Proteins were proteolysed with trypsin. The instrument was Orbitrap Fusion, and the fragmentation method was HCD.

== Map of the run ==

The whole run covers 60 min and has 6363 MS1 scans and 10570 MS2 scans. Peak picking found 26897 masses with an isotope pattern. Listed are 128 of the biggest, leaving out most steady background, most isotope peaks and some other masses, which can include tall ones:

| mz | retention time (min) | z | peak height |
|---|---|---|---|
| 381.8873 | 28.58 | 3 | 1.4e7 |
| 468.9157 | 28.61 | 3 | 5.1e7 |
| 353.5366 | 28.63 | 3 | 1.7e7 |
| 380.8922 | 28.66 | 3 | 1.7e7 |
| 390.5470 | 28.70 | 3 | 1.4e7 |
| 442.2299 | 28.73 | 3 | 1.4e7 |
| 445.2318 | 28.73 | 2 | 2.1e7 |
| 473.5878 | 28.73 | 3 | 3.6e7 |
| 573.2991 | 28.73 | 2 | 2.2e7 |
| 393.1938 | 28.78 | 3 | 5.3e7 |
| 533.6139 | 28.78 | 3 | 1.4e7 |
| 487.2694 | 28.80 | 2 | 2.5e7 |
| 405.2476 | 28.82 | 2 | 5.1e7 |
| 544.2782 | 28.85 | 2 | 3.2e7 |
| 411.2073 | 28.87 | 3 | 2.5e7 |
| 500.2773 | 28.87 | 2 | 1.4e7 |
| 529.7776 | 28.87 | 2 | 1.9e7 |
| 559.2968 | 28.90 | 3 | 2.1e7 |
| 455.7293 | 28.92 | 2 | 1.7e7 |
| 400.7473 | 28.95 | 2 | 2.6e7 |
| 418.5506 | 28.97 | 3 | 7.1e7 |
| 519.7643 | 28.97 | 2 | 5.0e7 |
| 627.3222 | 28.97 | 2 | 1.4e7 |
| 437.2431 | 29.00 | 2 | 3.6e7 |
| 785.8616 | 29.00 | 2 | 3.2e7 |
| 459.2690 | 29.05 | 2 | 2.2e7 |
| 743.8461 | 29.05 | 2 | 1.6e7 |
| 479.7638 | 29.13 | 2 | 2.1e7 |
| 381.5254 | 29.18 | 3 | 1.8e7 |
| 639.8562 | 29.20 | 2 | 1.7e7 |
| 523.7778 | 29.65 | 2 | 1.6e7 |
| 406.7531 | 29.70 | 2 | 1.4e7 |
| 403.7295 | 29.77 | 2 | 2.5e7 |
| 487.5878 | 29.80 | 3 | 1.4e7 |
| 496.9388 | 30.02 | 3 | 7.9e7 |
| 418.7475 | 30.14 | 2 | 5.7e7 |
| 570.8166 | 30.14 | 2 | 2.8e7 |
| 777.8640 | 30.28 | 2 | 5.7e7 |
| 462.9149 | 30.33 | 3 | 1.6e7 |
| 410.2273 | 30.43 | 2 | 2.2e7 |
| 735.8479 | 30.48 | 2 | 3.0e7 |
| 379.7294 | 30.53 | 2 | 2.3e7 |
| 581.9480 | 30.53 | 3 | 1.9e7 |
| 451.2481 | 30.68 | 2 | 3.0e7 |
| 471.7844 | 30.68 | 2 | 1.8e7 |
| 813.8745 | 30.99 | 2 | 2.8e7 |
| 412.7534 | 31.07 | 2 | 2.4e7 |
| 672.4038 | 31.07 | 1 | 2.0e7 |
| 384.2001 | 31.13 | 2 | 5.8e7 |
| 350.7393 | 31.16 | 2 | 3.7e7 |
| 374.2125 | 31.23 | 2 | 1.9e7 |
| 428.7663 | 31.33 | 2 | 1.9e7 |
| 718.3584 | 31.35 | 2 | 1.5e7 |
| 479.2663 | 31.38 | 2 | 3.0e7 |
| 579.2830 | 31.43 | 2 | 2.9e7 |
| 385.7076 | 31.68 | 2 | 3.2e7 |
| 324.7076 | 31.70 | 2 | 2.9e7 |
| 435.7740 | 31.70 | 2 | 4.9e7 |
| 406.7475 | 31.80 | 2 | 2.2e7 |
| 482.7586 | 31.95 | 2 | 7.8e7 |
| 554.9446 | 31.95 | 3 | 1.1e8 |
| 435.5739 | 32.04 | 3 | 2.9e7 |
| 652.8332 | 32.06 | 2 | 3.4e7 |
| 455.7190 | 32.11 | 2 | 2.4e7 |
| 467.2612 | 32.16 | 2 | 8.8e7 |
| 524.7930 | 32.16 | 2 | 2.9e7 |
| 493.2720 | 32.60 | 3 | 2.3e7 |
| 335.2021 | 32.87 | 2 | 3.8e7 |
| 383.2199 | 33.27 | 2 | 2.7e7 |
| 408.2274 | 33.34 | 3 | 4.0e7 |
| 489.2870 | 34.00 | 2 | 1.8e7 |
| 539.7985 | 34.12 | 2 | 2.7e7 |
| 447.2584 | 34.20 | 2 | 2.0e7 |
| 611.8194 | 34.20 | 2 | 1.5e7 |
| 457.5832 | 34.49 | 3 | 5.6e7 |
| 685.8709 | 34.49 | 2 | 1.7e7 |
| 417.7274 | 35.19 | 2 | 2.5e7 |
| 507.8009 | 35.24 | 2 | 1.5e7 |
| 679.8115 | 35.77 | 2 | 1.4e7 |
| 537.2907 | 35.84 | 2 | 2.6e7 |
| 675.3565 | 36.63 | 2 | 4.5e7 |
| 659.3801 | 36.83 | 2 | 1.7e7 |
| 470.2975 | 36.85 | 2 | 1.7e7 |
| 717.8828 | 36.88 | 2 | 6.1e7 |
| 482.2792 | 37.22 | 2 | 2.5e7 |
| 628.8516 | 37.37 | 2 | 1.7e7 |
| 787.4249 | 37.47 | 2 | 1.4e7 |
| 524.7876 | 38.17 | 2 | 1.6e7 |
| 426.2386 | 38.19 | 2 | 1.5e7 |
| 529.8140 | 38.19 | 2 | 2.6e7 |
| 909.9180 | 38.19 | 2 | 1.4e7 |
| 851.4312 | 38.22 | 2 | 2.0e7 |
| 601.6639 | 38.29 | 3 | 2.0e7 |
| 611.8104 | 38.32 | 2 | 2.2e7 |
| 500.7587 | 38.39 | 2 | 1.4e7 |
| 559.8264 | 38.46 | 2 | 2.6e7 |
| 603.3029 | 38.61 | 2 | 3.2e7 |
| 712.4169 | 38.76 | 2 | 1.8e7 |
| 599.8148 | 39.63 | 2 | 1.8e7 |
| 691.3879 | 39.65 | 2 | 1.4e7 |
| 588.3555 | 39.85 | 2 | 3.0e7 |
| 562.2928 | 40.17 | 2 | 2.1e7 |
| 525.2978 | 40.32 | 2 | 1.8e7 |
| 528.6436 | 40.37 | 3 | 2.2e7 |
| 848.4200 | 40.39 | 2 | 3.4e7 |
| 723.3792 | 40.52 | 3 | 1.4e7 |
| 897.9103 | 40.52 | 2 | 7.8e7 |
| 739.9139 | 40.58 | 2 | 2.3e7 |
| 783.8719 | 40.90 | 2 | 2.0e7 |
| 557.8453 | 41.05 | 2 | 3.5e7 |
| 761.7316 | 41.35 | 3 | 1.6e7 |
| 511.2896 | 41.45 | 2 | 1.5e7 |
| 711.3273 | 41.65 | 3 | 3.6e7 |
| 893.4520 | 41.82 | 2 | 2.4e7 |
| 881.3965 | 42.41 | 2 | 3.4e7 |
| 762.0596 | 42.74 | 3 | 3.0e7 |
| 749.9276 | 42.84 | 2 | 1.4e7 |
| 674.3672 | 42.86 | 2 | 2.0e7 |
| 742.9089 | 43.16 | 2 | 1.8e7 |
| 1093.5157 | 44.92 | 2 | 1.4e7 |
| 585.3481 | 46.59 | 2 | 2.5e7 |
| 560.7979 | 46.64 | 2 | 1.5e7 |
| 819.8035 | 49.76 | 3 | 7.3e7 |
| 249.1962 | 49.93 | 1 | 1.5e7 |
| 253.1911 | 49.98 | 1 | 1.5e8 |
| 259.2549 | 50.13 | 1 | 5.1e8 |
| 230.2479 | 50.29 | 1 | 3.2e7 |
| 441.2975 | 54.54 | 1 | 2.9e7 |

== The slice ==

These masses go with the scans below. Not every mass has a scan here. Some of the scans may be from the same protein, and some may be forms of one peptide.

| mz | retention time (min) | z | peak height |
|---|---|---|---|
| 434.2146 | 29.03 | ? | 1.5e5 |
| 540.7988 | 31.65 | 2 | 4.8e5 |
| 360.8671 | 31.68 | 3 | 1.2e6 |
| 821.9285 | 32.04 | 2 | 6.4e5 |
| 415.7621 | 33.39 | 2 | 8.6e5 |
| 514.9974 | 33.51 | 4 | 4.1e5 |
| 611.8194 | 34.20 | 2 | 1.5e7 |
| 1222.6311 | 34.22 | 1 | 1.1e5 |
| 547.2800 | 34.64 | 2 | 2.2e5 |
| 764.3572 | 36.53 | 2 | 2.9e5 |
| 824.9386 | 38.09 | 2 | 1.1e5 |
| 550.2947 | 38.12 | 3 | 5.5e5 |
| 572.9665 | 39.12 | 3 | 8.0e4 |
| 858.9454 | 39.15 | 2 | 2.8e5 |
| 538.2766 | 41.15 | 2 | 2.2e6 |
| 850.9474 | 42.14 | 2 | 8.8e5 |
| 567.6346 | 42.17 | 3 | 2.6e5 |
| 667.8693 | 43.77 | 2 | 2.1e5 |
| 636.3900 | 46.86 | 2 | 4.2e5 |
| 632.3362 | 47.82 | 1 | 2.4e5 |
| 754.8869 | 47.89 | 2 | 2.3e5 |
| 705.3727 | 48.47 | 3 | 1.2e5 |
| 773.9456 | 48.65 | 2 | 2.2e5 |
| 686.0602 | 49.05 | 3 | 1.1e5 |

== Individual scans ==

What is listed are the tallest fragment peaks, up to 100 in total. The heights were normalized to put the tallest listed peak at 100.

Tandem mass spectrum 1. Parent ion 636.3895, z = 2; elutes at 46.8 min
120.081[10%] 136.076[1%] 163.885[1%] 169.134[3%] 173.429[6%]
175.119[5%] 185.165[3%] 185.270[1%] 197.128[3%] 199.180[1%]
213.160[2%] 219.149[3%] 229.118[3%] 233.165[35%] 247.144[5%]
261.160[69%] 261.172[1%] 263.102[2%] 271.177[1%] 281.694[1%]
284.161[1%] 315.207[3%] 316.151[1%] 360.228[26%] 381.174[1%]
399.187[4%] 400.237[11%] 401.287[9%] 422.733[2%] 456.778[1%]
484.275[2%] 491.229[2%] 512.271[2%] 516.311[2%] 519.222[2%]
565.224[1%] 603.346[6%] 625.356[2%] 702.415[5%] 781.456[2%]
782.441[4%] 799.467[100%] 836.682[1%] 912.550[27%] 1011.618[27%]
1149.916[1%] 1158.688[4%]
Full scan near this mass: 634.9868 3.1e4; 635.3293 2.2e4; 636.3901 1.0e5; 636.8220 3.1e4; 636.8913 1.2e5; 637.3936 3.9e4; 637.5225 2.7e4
Candidate: IFVLPVSDIIR, 0.99
Assignments:
mz,ion
175.119,y1
401.287,y3
516.311,y4
603.346,y5
702.415,y6
799.467,y7
400.237,y7 2+
912.550,y8
456.778,y8 2+
1011.618,y9
1158.688,y10
261.160,b2
360.228,b3
271.177,y2-NH3
781.456,y7-H2O
782.441,y7-NH3
233.165,a2
169.134,internal-PV-CO
185.165,internal-VL-CO
197.128,internal-PV
213.160,internal-VL
219.149,internal-FV-CO
229.118,internal-DI
247.144,internal-FV
284.161,internal-PVS
316.151,internal-SDI
399.187,internal-PVSD
512.271,internal-PVSDI
625.356,internal-PVSDII
120.081,immonium F

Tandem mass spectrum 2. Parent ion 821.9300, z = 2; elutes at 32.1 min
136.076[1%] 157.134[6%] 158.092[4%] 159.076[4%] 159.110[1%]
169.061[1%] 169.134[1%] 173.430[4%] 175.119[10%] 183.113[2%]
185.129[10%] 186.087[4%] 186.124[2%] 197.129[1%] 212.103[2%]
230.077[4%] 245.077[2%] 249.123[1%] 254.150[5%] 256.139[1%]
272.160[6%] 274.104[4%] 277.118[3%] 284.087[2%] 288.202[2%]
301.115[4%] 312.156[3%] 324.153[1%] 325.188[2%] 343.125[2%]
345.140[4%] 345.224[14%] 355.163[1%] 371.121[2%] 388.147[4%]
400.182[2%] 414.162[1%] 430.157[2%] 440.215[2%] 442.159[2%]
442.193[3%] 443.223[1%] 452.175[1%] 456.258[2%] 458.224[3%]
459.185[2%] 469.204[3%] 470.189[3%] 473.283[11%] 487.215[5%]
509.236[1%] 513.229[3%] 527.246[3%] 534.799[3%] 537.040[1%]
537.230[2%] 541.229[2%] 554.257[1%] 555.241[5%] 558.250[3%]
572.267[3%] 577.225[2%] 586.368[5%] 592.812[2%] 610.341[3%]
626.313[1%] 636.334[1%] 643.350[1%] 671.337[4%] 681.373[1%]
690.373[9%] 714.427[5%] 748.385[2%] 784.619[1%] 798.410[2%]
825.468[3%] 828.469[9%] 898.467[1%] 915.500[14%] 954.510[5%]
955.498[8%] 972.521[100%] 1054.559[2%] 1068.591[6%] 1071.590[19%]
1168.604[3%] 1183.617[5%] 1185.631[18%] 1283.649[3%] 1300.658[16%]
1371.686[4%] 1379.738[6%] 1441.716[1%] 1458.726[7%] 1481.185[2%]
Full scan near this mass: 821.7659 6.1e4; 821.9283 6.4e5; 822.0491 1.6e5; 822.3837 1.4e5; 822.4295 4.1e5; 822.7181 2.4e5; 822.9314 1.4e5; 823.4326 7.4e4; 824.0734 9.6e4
Candidate: IASADNVGSNQLQGIR, 0.99
Assignments:
mz,ion
175.119,y1
288.202,y2
345.224,y3
473.283,y4
586.368,y5
714.427,y6
828.469,y7
915.500,y8
972.521,y9
1071.590,y10
1185.631,y11
1300.658,y12
1371.686,y13
1458.726,y14
185.129,b2
272.160,b3
458.224,b5
572.267,b6
671.337,b7
158.092,y1-NH3
456.258,y4-NH3
898.467,y8-NH3
954.510,y9-H2O
955.498,y9-NH3
1054.559,y10-NH3
1168.604,y11-NH3
254.150,b3-H2O
325.188,b4-H2O
440.215,b5-H2O
554.257,b6-H2O
555.241,b6-NH3
157.134,a2
159.076,internal-AS
186.087,internal-QG
230.077,internal-DN
274.104,internal-SAD
301.115,internal-ADN
345.140,internal-ASAD
388.147,internal-SADN
400.182,internal-ADNV
443.223,internal-SNQL

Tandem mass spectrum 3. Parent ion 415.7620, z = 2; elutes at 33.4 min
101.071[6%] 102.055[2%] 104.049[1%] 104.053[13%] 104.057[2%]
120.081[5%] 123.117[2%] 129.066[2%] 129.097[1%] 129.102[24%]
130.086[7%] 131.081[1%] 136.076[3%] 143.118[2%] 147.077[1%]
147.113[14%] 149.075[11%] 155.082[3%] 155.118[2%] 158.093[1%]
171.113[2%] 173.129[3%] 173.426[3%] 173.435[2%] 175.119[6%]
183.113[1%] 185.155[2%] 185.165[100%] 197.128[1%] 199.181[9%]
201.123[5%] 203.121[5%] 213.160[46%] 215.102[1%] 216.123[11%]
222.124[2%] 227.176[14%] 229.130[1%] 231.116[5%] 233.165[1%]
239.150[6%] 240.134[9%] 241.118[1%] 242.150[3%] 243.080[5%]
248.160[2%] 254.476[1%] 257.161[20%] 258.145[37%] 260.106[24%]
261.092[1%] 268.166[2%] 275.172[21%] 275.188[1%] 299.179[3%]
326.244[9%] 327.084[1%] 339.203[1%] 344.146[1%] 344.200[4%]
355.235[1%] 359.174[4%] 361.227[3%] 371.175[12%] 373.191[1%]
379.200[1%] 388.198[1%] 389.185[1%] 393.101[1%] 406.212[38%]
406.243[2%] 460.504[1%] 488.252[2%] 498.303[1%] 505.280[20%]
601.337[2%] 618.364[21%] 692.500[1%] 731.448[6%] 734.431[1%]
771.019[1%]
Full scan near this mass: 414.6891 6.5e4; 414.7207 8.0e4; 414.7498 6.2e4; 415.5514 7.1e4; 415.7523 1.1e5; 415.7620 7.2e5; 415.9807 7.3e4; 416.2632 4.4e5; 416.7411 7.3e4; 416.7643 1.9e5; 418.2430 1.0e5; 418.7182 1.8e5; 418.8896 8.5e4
Candidate: VLLVMQK, 0.98
Assignments:
mz,ion
147.113,y1
275.172,y2
406.212,y3
505.280,y4
618.364,y5
731.448,y6
213.160,b2
326.244,b3
129.102,y1-H2O
130.086,y1-NH3
257.161,y2-H2O
258.145,y2-NH3
388.198,y3-H2O
389.185,y3-NH3
488.252,y4-NH3
601.337,y5-NH3
185.165,a2
199.181,internal-LL-CO
203.121,internal-VM-CO
227.176,internal-LL
231.116,internal-VM
260.106,internal-MQ
344.200,internal-LVM
359.174,internal-VMQ
101.071,immonium Q
104.053,immonium M

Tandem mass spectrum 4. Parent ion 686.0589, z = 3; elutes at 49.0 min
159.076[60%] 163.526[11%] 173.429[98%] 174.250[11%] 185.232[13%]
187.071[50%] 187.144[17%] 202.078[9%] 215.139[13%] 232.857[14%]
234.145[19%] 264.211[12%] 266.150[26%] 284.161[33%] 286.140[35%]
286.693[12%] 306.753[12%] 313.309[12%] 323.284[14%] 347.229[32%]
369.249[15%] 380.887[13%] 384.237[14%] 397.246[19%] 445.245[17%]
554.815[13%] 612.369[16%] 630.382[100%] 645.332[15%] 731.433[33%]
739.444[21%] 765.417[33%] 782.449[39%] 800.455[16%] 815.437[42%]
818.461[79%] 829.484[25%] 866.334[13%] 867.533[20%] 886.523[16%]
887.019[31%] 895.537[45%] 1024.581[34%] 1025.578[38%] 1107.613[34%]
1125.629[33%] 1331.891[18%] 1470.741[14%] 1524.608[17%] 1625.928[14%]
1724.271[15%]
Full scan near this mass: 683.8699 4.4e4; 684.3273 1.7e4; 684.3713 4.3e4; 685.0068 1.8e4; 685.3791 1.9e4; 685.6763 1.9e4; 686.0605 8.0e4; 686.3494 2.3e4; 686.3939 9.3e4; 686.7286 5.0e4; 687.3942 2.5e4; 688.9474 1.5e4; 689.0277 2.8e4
Candidate: DAVINRLIETLSTPSVLSK, 0.99
Assignments:
mz,ion
234.145,y2
347.229,y3
630.382,y6
731.433,y7
818.461,y8
829.484,y15 2+
187.071,b2
286.140,b3
782.449,b7
895.537,b8
1024.581,b9
1125.629,b10
215.139,y4-NH3 2+
612.369,y6-H2O
800.455,y8-H2O
1107.613,b10-H2O
159.076,a2
266.150,internal-PSV-H2O
284.161,internal-PSV
384.237,internal-INR
397.246,internal-PSVL
1025.578,b9 isotope

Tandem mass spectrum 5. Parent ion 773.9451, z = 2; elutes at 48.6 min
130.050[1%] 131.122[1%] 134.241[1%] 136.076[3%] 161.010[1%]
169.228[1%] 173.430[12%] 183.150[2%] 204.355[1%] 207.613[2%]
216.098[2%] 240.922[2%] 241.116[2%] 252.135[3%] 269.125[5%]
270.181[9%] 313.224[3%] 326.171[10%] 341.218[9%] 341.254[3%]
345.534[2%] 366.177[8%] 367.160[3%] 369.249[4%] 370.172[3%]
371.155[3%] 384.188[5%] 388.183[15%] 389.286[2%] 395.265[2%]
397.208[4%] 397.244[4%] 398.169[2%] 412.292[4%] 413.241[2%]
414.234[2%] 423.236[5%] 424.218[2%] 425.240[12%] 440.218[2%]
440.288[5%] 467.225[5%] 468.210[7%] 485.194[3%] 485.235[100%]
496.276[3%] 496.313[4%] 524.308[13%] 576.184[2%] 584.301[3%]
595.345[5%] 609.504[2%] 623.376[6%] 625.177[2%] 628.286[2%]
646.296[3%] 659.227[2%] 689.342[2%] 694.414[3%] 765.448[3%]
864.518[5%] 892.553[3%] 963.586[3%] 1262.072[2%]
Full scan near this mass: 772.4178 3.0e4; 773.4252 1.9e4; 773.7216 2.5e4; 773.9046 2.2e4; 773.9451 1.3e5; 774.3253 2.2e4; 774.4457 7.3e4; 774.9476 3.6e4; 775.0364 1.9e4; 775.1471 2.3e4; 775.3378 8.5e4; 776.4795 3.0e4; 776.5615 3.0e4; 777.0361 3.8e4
Candidate: VGLVAPIDVVVPPGNT, 0.99
Assignments:
mz,ion
388.183,y4
485.235,y5
584.301,y6
270.181,b3
369.249,b4
440.288,b5
765.448,b8
864.518,b9
963.586,b10
216.098,y2-H2O
370.172,y4-H2O
371.155,y4-NH3
467.225,y5-H2O
468.210,y5-NH3
341.254,a4
412.292,a5
252.135,internal-PPG
269.125,internal-PGN
326.171,internal-PID
341.218,internal-GLVA
366.177,internal-PPGN
395.265,internal-VVVP
397.208,internal-APID
413.241,internal-DVVV
425.240,internal-PIDV
524.308,internal-PIDVV
623.376,internal-PIDVVV

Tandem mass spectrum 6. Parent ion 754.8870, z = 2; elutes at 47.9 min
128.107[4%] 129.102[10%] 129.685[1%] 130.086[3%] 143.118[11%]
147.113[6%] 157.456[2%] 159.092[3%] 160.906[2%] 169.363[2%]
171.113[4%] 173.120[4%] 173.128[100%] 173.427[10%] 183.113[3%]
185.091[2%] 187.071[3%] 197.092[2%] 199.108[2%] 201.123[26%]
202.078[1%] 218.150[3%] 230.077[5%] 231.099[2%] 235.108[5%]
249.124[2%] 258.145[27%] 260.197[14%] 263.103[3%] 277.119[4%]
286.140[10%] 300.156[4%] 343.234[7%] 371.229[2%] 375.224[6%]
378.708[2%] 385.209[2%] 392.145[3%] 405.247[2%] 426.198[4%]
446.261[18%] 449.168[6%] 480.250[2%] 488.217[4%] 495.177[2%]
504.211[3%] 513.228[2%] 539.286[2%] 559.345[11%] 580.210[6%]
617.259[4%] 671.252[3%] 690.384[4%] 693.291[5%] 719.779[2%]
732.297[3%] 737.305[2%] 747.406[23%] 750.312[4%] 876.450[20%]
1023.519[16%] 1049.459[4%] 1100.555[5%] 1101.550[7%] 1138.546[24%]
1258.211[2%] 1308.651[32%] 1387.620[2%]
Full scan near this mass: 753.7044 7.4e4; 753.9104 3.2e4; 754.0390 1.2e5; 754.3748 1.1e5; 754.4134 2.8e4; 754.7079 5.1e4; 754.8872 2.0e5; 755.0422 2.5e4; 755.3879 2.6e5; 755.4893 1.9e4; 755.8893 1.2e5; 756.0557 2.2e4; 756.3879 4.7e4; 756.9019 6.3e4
Candidate: TVGLDFEGMIADIK, 0.99
Assignments:
mz,ion
147.113,y1
260.197,y2
375.224,y3
446.261,y4
559.345,y5
690.384,y6
747.406,y7
876.450,y8
1023.519,y9
1138.546,y10
1308.651,y12
201.123,b2
258.145,b3
371.229,b4
129.102,y1-H2O
130.086,y1-NH3
183.113,b2-H2O
173.128,a2
343.234,a4
143.118,internal-GL-CO
171.113,internal-GL
187.071,internal-EG
235.108,internal-DF-CO
249.124,internal-FE-CO
263.103,internal-DF
277.119,internal-FE
286.140,internal-GLD
300.156,internal-IAD
385.209,internal-VGLD
392.145,internal-DFE
449.168,internal-DFEG

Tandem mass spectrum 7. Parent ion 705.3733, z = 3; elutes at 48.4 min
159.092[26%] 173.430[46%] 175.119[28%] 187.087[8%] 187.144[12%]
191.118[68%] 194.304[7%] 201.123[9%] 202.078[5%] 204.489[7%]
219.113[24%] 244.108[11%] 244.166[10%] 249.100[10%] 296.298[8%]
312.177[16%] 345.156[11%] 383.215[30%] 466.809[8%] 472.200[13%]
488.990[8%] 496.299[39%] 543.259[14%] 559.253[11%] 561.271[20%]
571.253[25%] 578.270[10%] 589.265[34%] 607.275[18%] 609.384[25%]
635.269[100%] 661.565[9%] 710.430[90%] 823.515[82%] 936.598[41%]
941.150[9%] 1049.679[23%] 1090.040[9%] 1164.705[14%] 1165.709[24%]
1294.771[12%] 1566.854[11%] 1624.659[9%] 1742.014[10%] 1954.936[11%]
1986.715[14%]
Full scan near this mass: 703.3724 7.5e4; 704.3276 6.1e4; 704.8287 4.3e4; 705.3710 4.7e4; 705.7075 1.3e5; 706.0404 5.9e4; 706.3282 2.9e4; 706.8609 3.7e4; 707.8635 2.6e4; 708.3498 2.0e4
Candidate: AFSGWGTNEDLIITILAHR, 0.99
Assignments:
mz,ion
175.119,y1
312.177,y2
383.215,y3
496.299,y4
609.384,y5
710.430,y6
823.515,y7
936.598,y8
1049.679,y9
1164.705,y10
219.113,b2
345.156,b4-H2O
191.118,a2
244.108,internal-GW
472.200,internal-NEDL
159.092,immonium W

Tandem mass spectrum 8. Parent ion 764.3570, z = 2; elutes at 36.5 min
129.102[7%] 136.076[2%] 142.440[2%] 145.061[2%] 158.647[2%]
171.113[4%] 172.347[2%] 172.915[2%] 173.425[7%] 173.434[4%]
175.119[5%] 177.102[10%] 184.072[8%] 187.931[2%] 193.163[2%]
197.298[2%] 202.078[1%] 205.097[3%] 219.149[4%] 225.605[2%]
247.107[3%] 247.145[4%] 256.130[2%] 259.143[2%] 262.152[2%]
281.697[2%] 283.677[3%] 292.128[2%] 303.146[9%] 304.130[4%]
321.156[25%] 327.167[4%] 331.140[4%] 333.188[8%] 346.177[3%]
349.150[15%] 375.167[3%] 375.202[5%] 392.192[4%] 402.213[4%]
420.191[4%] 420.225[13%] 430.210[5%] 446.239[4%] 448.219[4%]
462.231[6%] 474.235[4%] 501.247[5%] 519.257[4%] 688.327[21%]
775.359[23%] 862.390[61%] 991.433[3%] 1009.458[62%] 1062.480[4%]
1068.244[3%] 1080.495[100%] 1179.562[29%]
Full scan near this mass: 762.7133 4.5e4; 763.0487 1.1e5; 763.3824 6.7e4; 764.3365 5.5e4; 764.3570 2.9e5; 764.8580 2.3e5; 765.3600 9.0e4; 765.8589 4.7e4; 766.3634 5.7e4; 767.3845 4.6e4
Candidate: GSGFVAFSSPEEASR, 0.99
Assignments:
mz,ion
175.119,y1
262.152,y2
333.188,y3
462.231,y4
688.327,y6
775.359,y7
862.390,y8
1009.458,y9
1080.495,y10
1179.562,y11
145.061,b2
349.150,b4
448.219,b5
519.257,b6
1062.480,y10-H2O
184.072,b3-H2O
331.140,b4-H2O
430.210,b5-H2O
501.247,b6-H2O
321.156,a4
420.225,a5
171.113,internal-VA
177.102,internal-GF-CO
205.097,internal-GF
219.149,internal-FV-CO
247.145,internal-FV
292.128,internal-SGF
375.202,internal-GFVA

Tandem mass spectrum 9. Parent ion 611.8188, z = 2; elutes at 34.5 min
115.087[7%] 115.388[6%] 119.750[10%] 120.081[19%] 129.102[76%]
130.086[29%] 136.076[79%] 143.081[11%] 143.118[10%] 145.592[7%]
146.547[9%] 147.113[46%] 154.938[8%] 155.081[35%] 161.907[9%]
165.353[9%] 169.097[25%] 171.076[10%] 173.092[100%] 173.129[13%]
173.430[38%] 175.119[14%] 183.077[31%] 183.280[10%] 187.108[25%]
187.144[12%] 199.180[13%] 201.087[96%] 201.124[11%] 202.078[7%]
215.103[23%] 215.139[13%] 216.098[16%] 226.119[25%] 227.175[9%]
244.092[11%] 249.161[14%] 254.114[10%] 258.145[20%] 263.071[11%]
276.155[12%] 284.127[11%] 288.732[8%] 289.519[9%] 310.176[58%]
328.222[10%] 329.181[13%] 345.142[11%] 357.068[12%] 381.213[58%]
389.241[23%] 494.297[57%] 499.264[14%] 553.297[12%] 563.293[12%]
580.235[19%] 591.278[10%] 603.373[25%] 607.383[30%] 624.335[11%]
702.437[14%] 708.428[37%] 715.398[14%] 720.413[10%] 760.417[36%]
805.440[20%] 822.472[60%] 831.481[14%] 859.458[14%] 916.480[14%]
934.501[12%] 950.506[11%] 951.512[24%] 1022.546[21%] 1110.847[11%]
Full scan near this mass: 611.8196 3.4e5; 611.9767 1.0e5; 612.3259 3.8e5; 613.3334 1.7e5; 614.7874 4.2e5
Candidate: EAAENTLLAYK, 0.99
Assignments:
mz,ion
147.113,y1
310.176,y2
381.213,y3
494.297,y4
607.383,y5
708.428,y6
822.472,y7
951.512,y8
1022.546,y9
201.087,b2
129.102,y1-H2O
130.086,y1-NH3
805.440,y7-NH3
183.077,b2-H2O
254.114,b3-H2O
173.092,a2
115.087,internal-AA-CO
143.081,internal-AA
187.144,internal-TL-CO
199.180,internal-LL-CO
215.139,internal-TL
216.098,internal-NT
227.175,internal-LL
244.092,internal-EN
328.222,internal-TLL
329.181,internal-NTL
345.142,internal-ENT
136.076,immonium Y

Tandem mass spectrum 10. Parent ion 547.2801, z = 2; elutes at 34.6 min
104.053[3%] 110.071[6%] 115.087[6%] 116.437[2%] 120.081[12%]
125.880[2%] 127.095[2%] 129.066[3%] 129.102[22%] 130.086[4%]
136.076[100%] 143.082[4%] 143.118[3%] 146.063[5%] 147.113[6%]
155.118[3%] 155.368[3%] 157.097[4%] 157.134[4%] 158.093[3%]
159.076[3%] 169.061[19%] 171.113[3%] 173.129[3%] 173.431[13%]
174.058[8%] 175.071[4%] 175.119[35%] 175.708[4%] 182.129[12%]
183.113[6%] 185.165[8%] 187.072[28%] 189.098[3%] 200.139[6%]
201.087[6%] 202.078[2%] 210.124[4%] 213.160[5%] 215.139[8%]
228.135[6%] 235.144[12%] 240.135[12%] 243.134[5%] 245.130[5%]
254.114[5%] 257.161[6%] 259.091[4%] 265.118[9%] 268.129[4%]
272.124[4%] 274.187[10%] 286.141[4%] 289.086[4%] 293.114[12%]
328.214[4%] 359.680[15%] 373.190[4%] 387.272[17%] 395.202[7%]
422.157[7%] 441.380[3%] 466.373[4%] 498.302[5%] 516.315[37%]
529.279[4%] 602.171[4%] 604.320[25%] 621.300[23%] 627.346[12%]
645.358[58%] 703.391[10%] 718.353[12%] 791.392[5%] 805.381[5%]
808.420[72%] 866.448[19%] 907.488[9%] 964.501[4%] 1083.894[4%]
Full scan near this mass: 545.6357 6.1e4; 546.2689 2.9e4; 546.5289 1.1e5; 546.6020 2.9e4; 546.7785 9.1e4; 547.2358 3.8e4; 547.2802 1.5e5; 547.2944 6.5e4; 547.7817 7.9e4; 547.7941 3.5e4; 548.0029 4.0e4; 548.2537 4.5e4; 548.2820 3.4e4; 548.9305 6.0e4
Candidate: EGVYEEIVR, 0.99
Assignments:
mz,ion
175.119,y1
274.187,y2
387.272,y3
516.315,y4
645.358,y5
808.420,y6
907.488,y7
187.072,b2
286.141,b3
158.093,y1-NH3
257.161,y2-NH3
498.302,y4-H2O
627.346,y5-H2O
791.392,y6-NH3
169.061,b2-H2O
268.129,b3-H2O
159.076,a2
129.102,internal-GV-CO
157.097,internal-GV
185.165,internal-IV-CO
213.160,internal-IV
215.139,internal-EI-CO
243.134,internal-EI
259.091,internal-EE
265.118,internal-YE-CO
293.114,internal-YE
422.157,internal-YEE
136.076,immonium Y

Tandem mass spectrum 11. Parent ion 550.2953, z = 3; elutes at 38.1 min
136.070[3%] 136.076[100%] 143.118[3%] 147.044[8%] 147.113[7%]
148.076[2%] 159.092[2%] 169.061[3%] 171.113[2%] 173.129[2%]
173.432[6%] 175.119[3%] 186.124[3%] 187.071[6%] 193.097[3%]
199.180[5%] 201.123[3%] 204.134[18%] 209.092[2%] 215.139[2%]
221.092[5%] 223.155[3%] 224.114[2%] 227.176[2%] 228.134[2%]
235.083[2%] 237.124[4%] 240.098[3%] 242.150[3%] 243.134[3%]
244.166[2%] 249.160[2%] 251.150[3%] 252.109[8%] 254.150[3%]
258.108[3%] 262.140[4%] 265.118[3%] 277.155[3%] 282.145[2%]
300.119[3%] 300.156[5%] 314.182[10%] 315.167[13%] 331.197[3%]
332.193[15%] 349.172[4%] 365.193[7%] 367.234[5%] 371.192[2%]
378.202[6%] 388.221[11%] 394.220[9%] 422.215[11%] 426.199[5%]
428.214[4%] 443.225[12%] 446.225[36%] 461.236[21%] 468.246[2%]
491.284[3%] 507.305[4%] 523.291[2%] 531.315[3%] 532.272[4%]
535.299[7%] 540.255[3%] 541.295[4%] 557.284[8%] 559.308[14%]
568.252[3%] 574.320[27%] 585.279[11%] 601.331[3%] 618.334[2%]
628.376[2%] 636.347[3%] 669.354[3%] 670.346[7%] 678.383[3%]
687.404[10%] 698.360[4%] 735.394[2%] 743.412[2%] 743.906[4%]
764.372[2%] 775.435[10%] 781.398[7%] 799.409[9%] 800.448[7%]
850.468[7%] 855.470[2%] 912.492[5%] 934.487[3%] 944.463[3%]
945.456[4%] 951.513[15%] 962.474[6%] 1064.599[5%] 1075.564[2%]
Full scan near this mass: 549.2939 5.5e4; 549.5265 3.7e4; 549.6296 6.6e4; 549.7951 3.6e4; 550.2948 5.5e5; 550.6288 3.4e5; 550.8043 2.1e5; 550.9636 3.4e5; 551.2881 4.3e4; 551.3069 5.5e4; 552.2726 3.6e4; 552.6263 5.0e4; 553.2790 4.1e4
Candidate: YGLNHITYLIEQGK, 0.99
Assignments:
mz,ion
147.113,y1
204.134,y2
332.193,y3
461.236,y4
574.320,y5
687.404,y6
850.468,y7
951.513,y8
1064.599,y9
601.331,y10 2+
743.412,y13 2+
221.092,b2
585.279,b5
698.360,b6
799.409,b7
962.474,b8
1075.564,b9
186.124,y2-H2O
314.182,y3-H2O
315.167,y3-NH3
443.225,y4-H2O
934.487,y8-NH3
568.252,b5-NH3
781.398,b7-H2O
944.463,b8-H2O
945.456,b8-NH3
193.097,a2
557.284,a5
143.118,internal-GL-CO
171.113,internal-GL
199.180,internal-LI-CO
215.139,internal-IT
223.155,internal-HI-CO
224.114,internal-NH-CO
227.176,internal-LI
228.134,internal-LN
237.124,internal-TY-CO
240.098,internal-EQ-H2O
243.134,internal-IE
249.160,internal-YL-CO
251.150,internal-HI
252.109,internal-NH
258.108,internal-EQ
265.118,internal-TY
277.155,internal-YL
365.193,internal-LNH
371.192,internal-IEQ
378.202,internal-ITY
422.215,internal-GLNH
428.214,internal-IEQG
491.284,internal-ITYL
136.076,immonium Y
Looks chimeric with: EGLLQLPSDK (2+, m/z 550.30): b2 187.071, y2 262.140, b3 300.156, y3 349.172, y4 446.225, b5 541.295, y5 559.308, y7 800.448

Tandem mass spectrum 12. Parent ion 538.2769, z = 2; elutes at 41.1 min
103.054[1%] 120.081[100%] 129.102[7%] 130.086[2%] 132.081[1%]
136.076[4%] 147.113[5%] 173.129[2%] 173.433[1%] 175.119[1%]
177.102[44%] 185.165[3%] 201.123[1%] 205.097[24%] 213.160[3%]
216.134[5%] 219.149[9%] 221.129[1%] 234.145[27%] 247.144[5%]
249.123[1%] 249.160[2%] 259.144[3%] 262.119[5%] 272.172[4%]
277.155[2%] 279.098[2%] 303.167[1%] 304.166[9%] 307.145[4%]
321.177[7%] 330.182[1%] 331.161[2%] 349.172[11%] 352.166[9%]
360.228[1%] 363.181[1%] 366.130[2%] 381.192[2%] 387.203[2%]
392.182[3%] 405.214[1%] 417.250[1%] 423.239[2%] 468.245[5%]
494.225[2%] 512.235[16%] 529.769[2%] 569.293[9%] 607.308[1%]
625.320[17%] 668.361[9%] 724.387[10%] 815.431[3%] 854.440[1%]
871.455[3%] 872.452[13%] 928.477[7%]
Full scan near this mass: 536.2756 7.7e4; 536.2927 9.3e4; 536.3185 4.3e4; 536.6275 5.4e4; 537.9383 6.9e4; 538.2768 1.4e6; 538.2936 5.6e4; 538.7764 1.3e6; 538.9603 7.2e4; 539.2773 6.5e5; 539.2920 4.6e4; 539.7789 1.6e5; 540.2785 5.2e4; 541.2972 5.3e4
Candidate: FGFVIYDSK, 0.99
Assignments:
mz,ion
147.113,y1
234.145,y2
349.172,y3
512.235,y4
625.320,y5
724.387,y6
871.455,y7
928.477,y8
205.097,b2
352.166,b3
129.102,y1-H2O
130.086,y1-NH3
216.134,y2-H2O
331.161,y3-H2O
494.225,y4-H2O
607.308,y5-H2O
177.102,a2
529.769,prec-NH3 2+
185.165,internal-VI-CO
213.160,internal-VI
219.149,internal-FV-CO
247.144,internal-FV
249.160,internal-IY-CO
277.155,internal-IY
279.098,internal-YD
304.166,internal-GFV
360.228,internal-FVI
366.130,internal-YDS
392.182,internal-IYD
417.250,internal-GFVI
120.081,immonium F
136.076,immonium Y

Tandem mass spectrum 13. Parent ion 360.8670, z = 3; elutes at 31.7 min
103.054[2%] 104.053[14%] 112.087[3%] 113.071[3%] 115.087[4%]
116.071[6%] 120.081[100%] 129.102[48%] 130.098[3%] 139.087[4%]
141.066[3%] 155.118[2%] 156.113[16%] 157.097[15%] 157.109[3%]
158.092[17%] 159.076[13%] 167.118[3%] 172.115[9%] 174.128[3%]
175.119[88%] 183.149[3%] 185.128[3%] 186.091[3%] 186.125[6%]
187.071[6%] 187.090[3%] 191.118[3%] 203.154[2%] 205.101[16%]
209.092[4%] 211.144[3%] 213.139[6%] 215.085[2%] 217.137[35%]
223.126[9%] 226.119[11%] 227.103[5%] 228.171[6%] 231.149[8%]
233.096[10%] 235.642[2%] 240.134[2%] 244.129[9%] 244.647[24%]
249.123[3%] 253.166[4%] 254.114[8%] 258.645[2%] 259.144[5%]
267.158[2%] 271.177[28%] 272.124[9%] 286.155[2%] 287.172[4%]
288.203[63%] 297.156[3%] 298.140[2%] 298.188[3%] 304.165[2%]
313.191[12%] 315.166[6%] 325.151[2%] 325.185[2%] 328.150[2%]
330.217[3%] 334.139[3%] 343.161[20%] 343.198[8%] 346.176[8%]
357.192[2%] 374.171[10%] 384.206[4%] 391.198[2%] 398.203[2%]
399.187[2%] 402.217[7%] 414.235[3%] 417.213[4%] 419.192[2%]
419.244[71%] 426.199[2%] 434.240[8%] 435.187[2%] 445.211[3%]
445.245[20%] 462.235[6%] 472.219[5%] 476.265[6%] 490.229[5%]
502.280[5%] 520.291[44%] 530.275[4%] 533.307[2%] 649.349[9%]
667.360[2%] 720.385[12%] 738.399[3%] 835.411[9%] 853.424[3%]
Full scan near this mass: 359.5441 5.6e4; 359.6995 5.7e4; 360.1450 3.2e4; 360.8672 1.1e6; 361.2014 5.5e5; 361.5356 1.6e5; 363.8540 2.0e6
Candidate: VKDAFTMIR, 0.99
Assignments:
mz,ion
175.119,y1
288.203,y2
419.244,y3
520.291,y4
667.360,y5
738.399,y6
853.424,y7
228.171,b2
343.198,b3
414.235,b4
157.109,y1-H2O
158.092,y1-NH3
271.177,y2-NH3
402.217,y3-NH3
502.280,y4-H2O
649.349,y5-H2O
720.385,y6-H2O
835.411,y7-H2O
211.144,b2-NH3
325.185,b3-H2O
159.076,internal-DA-CO
187.071,internal-DA
205.101,internal-TM-CO
215.085,internal-TM-H2O
233.096,internal-TM
244.129,internal-KD
249.123,internal-FT
315.166,internal-KDA
334.139,internal-DAF
435.187,internal-DAFT
462.235,internal-KDAF
104.053,immonium M
112.087,immonium R-NH3
120.081,immonium F

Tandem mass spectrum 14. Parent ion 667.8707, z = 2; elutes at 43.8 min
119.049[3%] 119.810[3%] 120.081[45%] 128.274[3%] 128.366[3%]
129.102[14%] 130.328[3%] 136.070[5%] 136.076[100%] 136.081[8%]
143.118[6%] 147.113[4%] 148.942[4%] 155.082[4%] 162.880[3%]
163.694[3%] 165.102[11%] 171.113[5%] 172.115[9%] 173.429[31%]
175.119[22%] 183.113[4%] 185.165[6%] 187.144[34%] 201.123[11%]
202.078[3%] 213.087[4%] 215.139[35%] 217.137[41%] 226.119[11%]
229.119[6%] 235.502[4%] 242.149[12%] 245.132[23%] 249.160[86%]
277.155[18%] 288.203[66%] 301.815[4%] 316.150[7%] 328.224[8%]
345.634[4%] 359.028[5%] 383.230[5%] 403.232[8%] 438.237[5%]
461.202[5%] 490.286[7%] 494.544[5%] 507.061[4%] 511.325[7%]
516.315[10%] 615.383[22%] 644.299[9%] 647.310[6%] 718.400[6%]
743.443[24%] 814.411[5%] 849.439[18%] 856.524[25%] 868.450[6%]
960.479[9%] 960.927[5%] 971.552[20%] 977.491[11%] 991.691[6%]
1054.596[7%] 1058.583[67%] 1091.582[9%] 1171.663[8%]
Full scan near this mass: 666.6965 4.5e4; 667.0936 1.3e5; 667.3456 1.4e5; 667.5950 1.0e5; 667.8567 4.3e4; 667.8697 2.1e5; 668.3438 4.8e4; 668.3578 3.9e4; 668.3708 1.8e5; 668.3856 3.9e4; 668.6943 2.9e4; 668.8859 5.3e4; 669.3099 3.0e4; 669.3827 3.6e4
Candidate: YLSDLQVLDLR, 0.99
Assignments:
mz,ion
175.119,y1
288.203,y2
403.232,y3
516.315,y4
615.383,y5
743.443,y6
856.524,y7
971.552,y8
1058.583,y9
1171.663,y10
277.155,b2
461.202,b4-H2O
249.160,a2
183.113,internal-LS-H2O
201.123,internal-LS
229.119,internal-DL
242.149,internal-LQ
316.150,internal-LSD
136.076,immonium Y

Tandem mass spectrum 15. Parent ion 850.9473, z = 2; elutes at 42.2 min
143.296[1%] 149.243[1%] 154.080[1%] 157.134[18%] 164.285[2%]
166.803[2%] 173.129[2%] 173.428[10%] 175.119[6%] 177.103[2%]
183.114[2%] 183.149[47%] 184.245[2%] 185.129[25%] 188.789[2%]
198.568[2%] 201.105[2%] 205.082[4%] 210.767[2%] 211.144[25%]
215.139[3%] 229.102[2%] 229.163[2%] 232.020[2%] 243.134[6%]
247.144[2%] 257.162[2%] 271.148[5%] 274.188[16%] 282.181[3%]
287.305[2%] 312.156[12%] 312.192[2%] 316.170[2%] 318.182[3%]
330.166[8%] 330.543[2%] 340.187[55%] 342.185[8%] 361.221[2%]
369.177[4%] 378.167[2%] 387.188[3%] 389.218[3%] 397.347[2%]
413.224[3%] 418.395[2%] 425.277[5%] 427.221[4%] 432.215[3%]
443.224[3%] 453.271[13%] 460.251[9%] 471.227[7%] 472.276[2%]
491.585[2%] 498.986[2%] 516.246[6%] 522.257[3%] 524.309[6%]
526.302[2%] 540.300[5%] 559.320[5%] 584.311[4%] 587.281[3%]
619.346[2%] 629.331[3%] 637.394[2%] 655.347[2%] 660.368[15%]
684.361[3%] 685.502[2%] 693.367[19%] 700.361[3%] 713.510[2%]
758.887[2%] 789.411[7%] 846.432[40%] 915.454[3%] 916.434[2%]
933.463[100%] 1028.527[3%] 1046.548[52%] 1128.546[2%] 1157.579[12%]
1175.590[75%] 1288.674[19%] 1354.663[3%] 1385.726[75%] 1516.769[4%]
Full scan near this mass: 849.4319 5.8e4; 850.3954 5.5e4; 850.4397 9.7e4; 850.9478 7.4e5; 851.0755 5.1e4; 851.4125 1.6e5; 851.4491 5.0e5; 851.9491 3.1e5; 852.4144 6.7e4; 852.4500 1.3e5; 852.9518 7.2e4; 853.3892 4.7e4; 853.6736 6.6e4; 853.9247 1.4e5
Candidate: ALMPIEISGETVGEVR, 0.99
Assignments:
mz,ion
175.119,y1
274.188,y2
460.251,y4
559.320,y5
660.368,y6
789.411,y7
846.432,y8
933.463,y9
1046.548,y10
1175.590,y11
1288.674,y12
1385.726,y13
693.367,y13 2+
1516.769,y14
758.887,y14 2+
185.129,b2
316.170,b3
413.224,b4
526.302,b5
655.347,b6
257.162,y2-NH3
443.224,y4-NH3
915.454,y9-H2O
916.434,y9-NH3
1157.579,y11-H2O
684.361,y13-H2O 2+
157.134,a2
183.149,internal-PI-CO
201.105,internal-MP-CO
211.144,internal-PI
215.139,internal-IE-CO
229.102,internal-MP
243.134,internal-IE
312.156,internal-EIS-H2O
330.166,internal-EIS
340.187,internal-PIE
342.185,internal-LMP
387.188,internal-EISG
453.271,internal-PIEI
471.227,internal-MPIE
540.300,internal-PIEIS

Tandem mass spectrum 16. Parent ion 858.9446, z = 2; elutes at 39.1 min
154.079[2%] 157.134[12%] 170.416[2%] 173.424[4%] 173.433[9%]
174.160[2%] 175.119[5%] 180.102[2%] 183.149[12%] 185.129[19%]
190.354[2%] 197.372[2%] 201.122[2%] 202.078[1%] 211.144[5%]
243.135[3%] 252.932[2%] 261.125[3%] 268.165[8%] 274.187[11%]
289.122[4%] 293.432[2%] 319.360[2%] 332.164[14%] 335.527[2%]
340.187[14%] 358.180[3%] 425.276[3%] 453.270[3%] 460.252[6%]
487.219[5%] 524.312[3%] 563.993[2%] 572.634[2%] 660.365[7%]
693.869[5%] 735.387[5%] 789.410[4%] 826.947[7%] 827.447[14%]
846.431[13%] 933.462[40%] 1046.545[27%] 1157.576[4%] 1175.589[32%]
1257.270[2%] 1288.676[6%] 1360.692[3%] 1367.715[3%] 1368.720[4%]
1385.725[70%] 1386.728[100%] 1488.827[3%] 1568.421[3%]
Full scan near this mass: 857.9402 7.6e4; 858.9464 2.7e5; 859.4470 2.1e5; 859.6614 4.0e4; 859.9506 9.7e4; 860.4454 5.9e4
Compared with scan 15, this peptide measures about 15.99 Da heavier. Shared peaks include that scan's y6, y7, y8, y9, y10, y11, y12 and y13. Shifted by that mass: scan 15's b3 to 332.164.
Candidate: ALM(ox)PIEISGETVGEVR, 0.99
Assignments:
mz,ion
175.119,y1
274.187,y2
460.252,y4
660.365,y6
789.410,y7
846.431,y8
933.462,y9
1046.545,y10
1175.589,y11
1288.676,y12
1385.725,y13
185.129,b2
332.164,b3
1157.576,y11-H2O
1367.715,y13-H2O
268.165,b3-CH4SO
157.134,a2
826.947,prec-CH4SO 2+
183.149,internal-PI-CO
201.122,internal-IS
211.144,internal-PI
243.135,internal-IE
261.125,internal-LM(ox)
340.187,internal-PIE
358.180,internal-LM(ox)P
453.270,internal-PIEI
487.219,internal-M(ox)PIE
1386.728,y13 isotope

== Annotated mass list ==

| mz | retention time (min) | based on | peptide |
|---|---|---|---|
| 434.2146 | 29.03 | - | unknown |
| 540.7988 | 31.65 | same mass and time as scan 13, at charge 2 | VKDAFTMIR |
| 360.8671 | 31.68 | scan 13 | VKDAFTMIR |
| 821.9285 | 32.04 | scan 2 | IASADNVGSNQLQGIR |
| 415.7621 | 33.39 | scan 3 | VLLVMQK |
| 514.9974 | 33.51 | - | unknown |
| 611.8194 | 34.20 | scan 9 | EAAENTLLAYK |
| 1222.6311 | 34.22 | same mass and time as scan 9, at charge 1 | EAAENTLLAYK |
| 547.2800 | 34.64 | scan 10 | EGVYEEIVR |
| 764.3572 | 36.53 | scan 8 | GSGFVAFSSPEEASR |
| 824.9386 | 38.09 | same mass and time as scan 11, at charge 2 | YGLNHITYLIEQGK |
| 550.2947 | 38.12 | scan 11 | YGLNHITYLIEQGK |
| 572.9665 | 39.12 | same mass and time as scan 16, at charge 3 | ALM(ox)PIEISGETVGEVR |
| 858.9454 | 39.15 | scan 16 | ALM(ox)PIEISGETVGEVR |
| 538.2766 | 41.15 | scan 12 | FGFVIYDSK |
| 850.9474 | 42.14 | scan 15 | ALMPIEISGETVGEVR |
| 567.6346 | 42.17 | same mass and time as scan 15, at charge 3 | ALMPIEISGETVGEVR |
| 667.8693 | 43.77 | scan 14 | YLSDLQVLDLR |
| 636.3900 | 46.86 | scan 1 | IFVLPVSDIIR |
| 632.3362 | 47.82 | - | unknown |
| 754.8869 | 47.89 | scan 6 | TVGLDFEGMIADIK |
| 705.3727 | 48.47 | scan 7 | AFSGWGTNEDLIITILAHR |
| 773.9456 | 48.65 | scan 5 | VGLVAPIDVVVPPGNT |
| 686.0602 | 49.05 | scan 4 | DAVINRLIETLSTPSVLSK |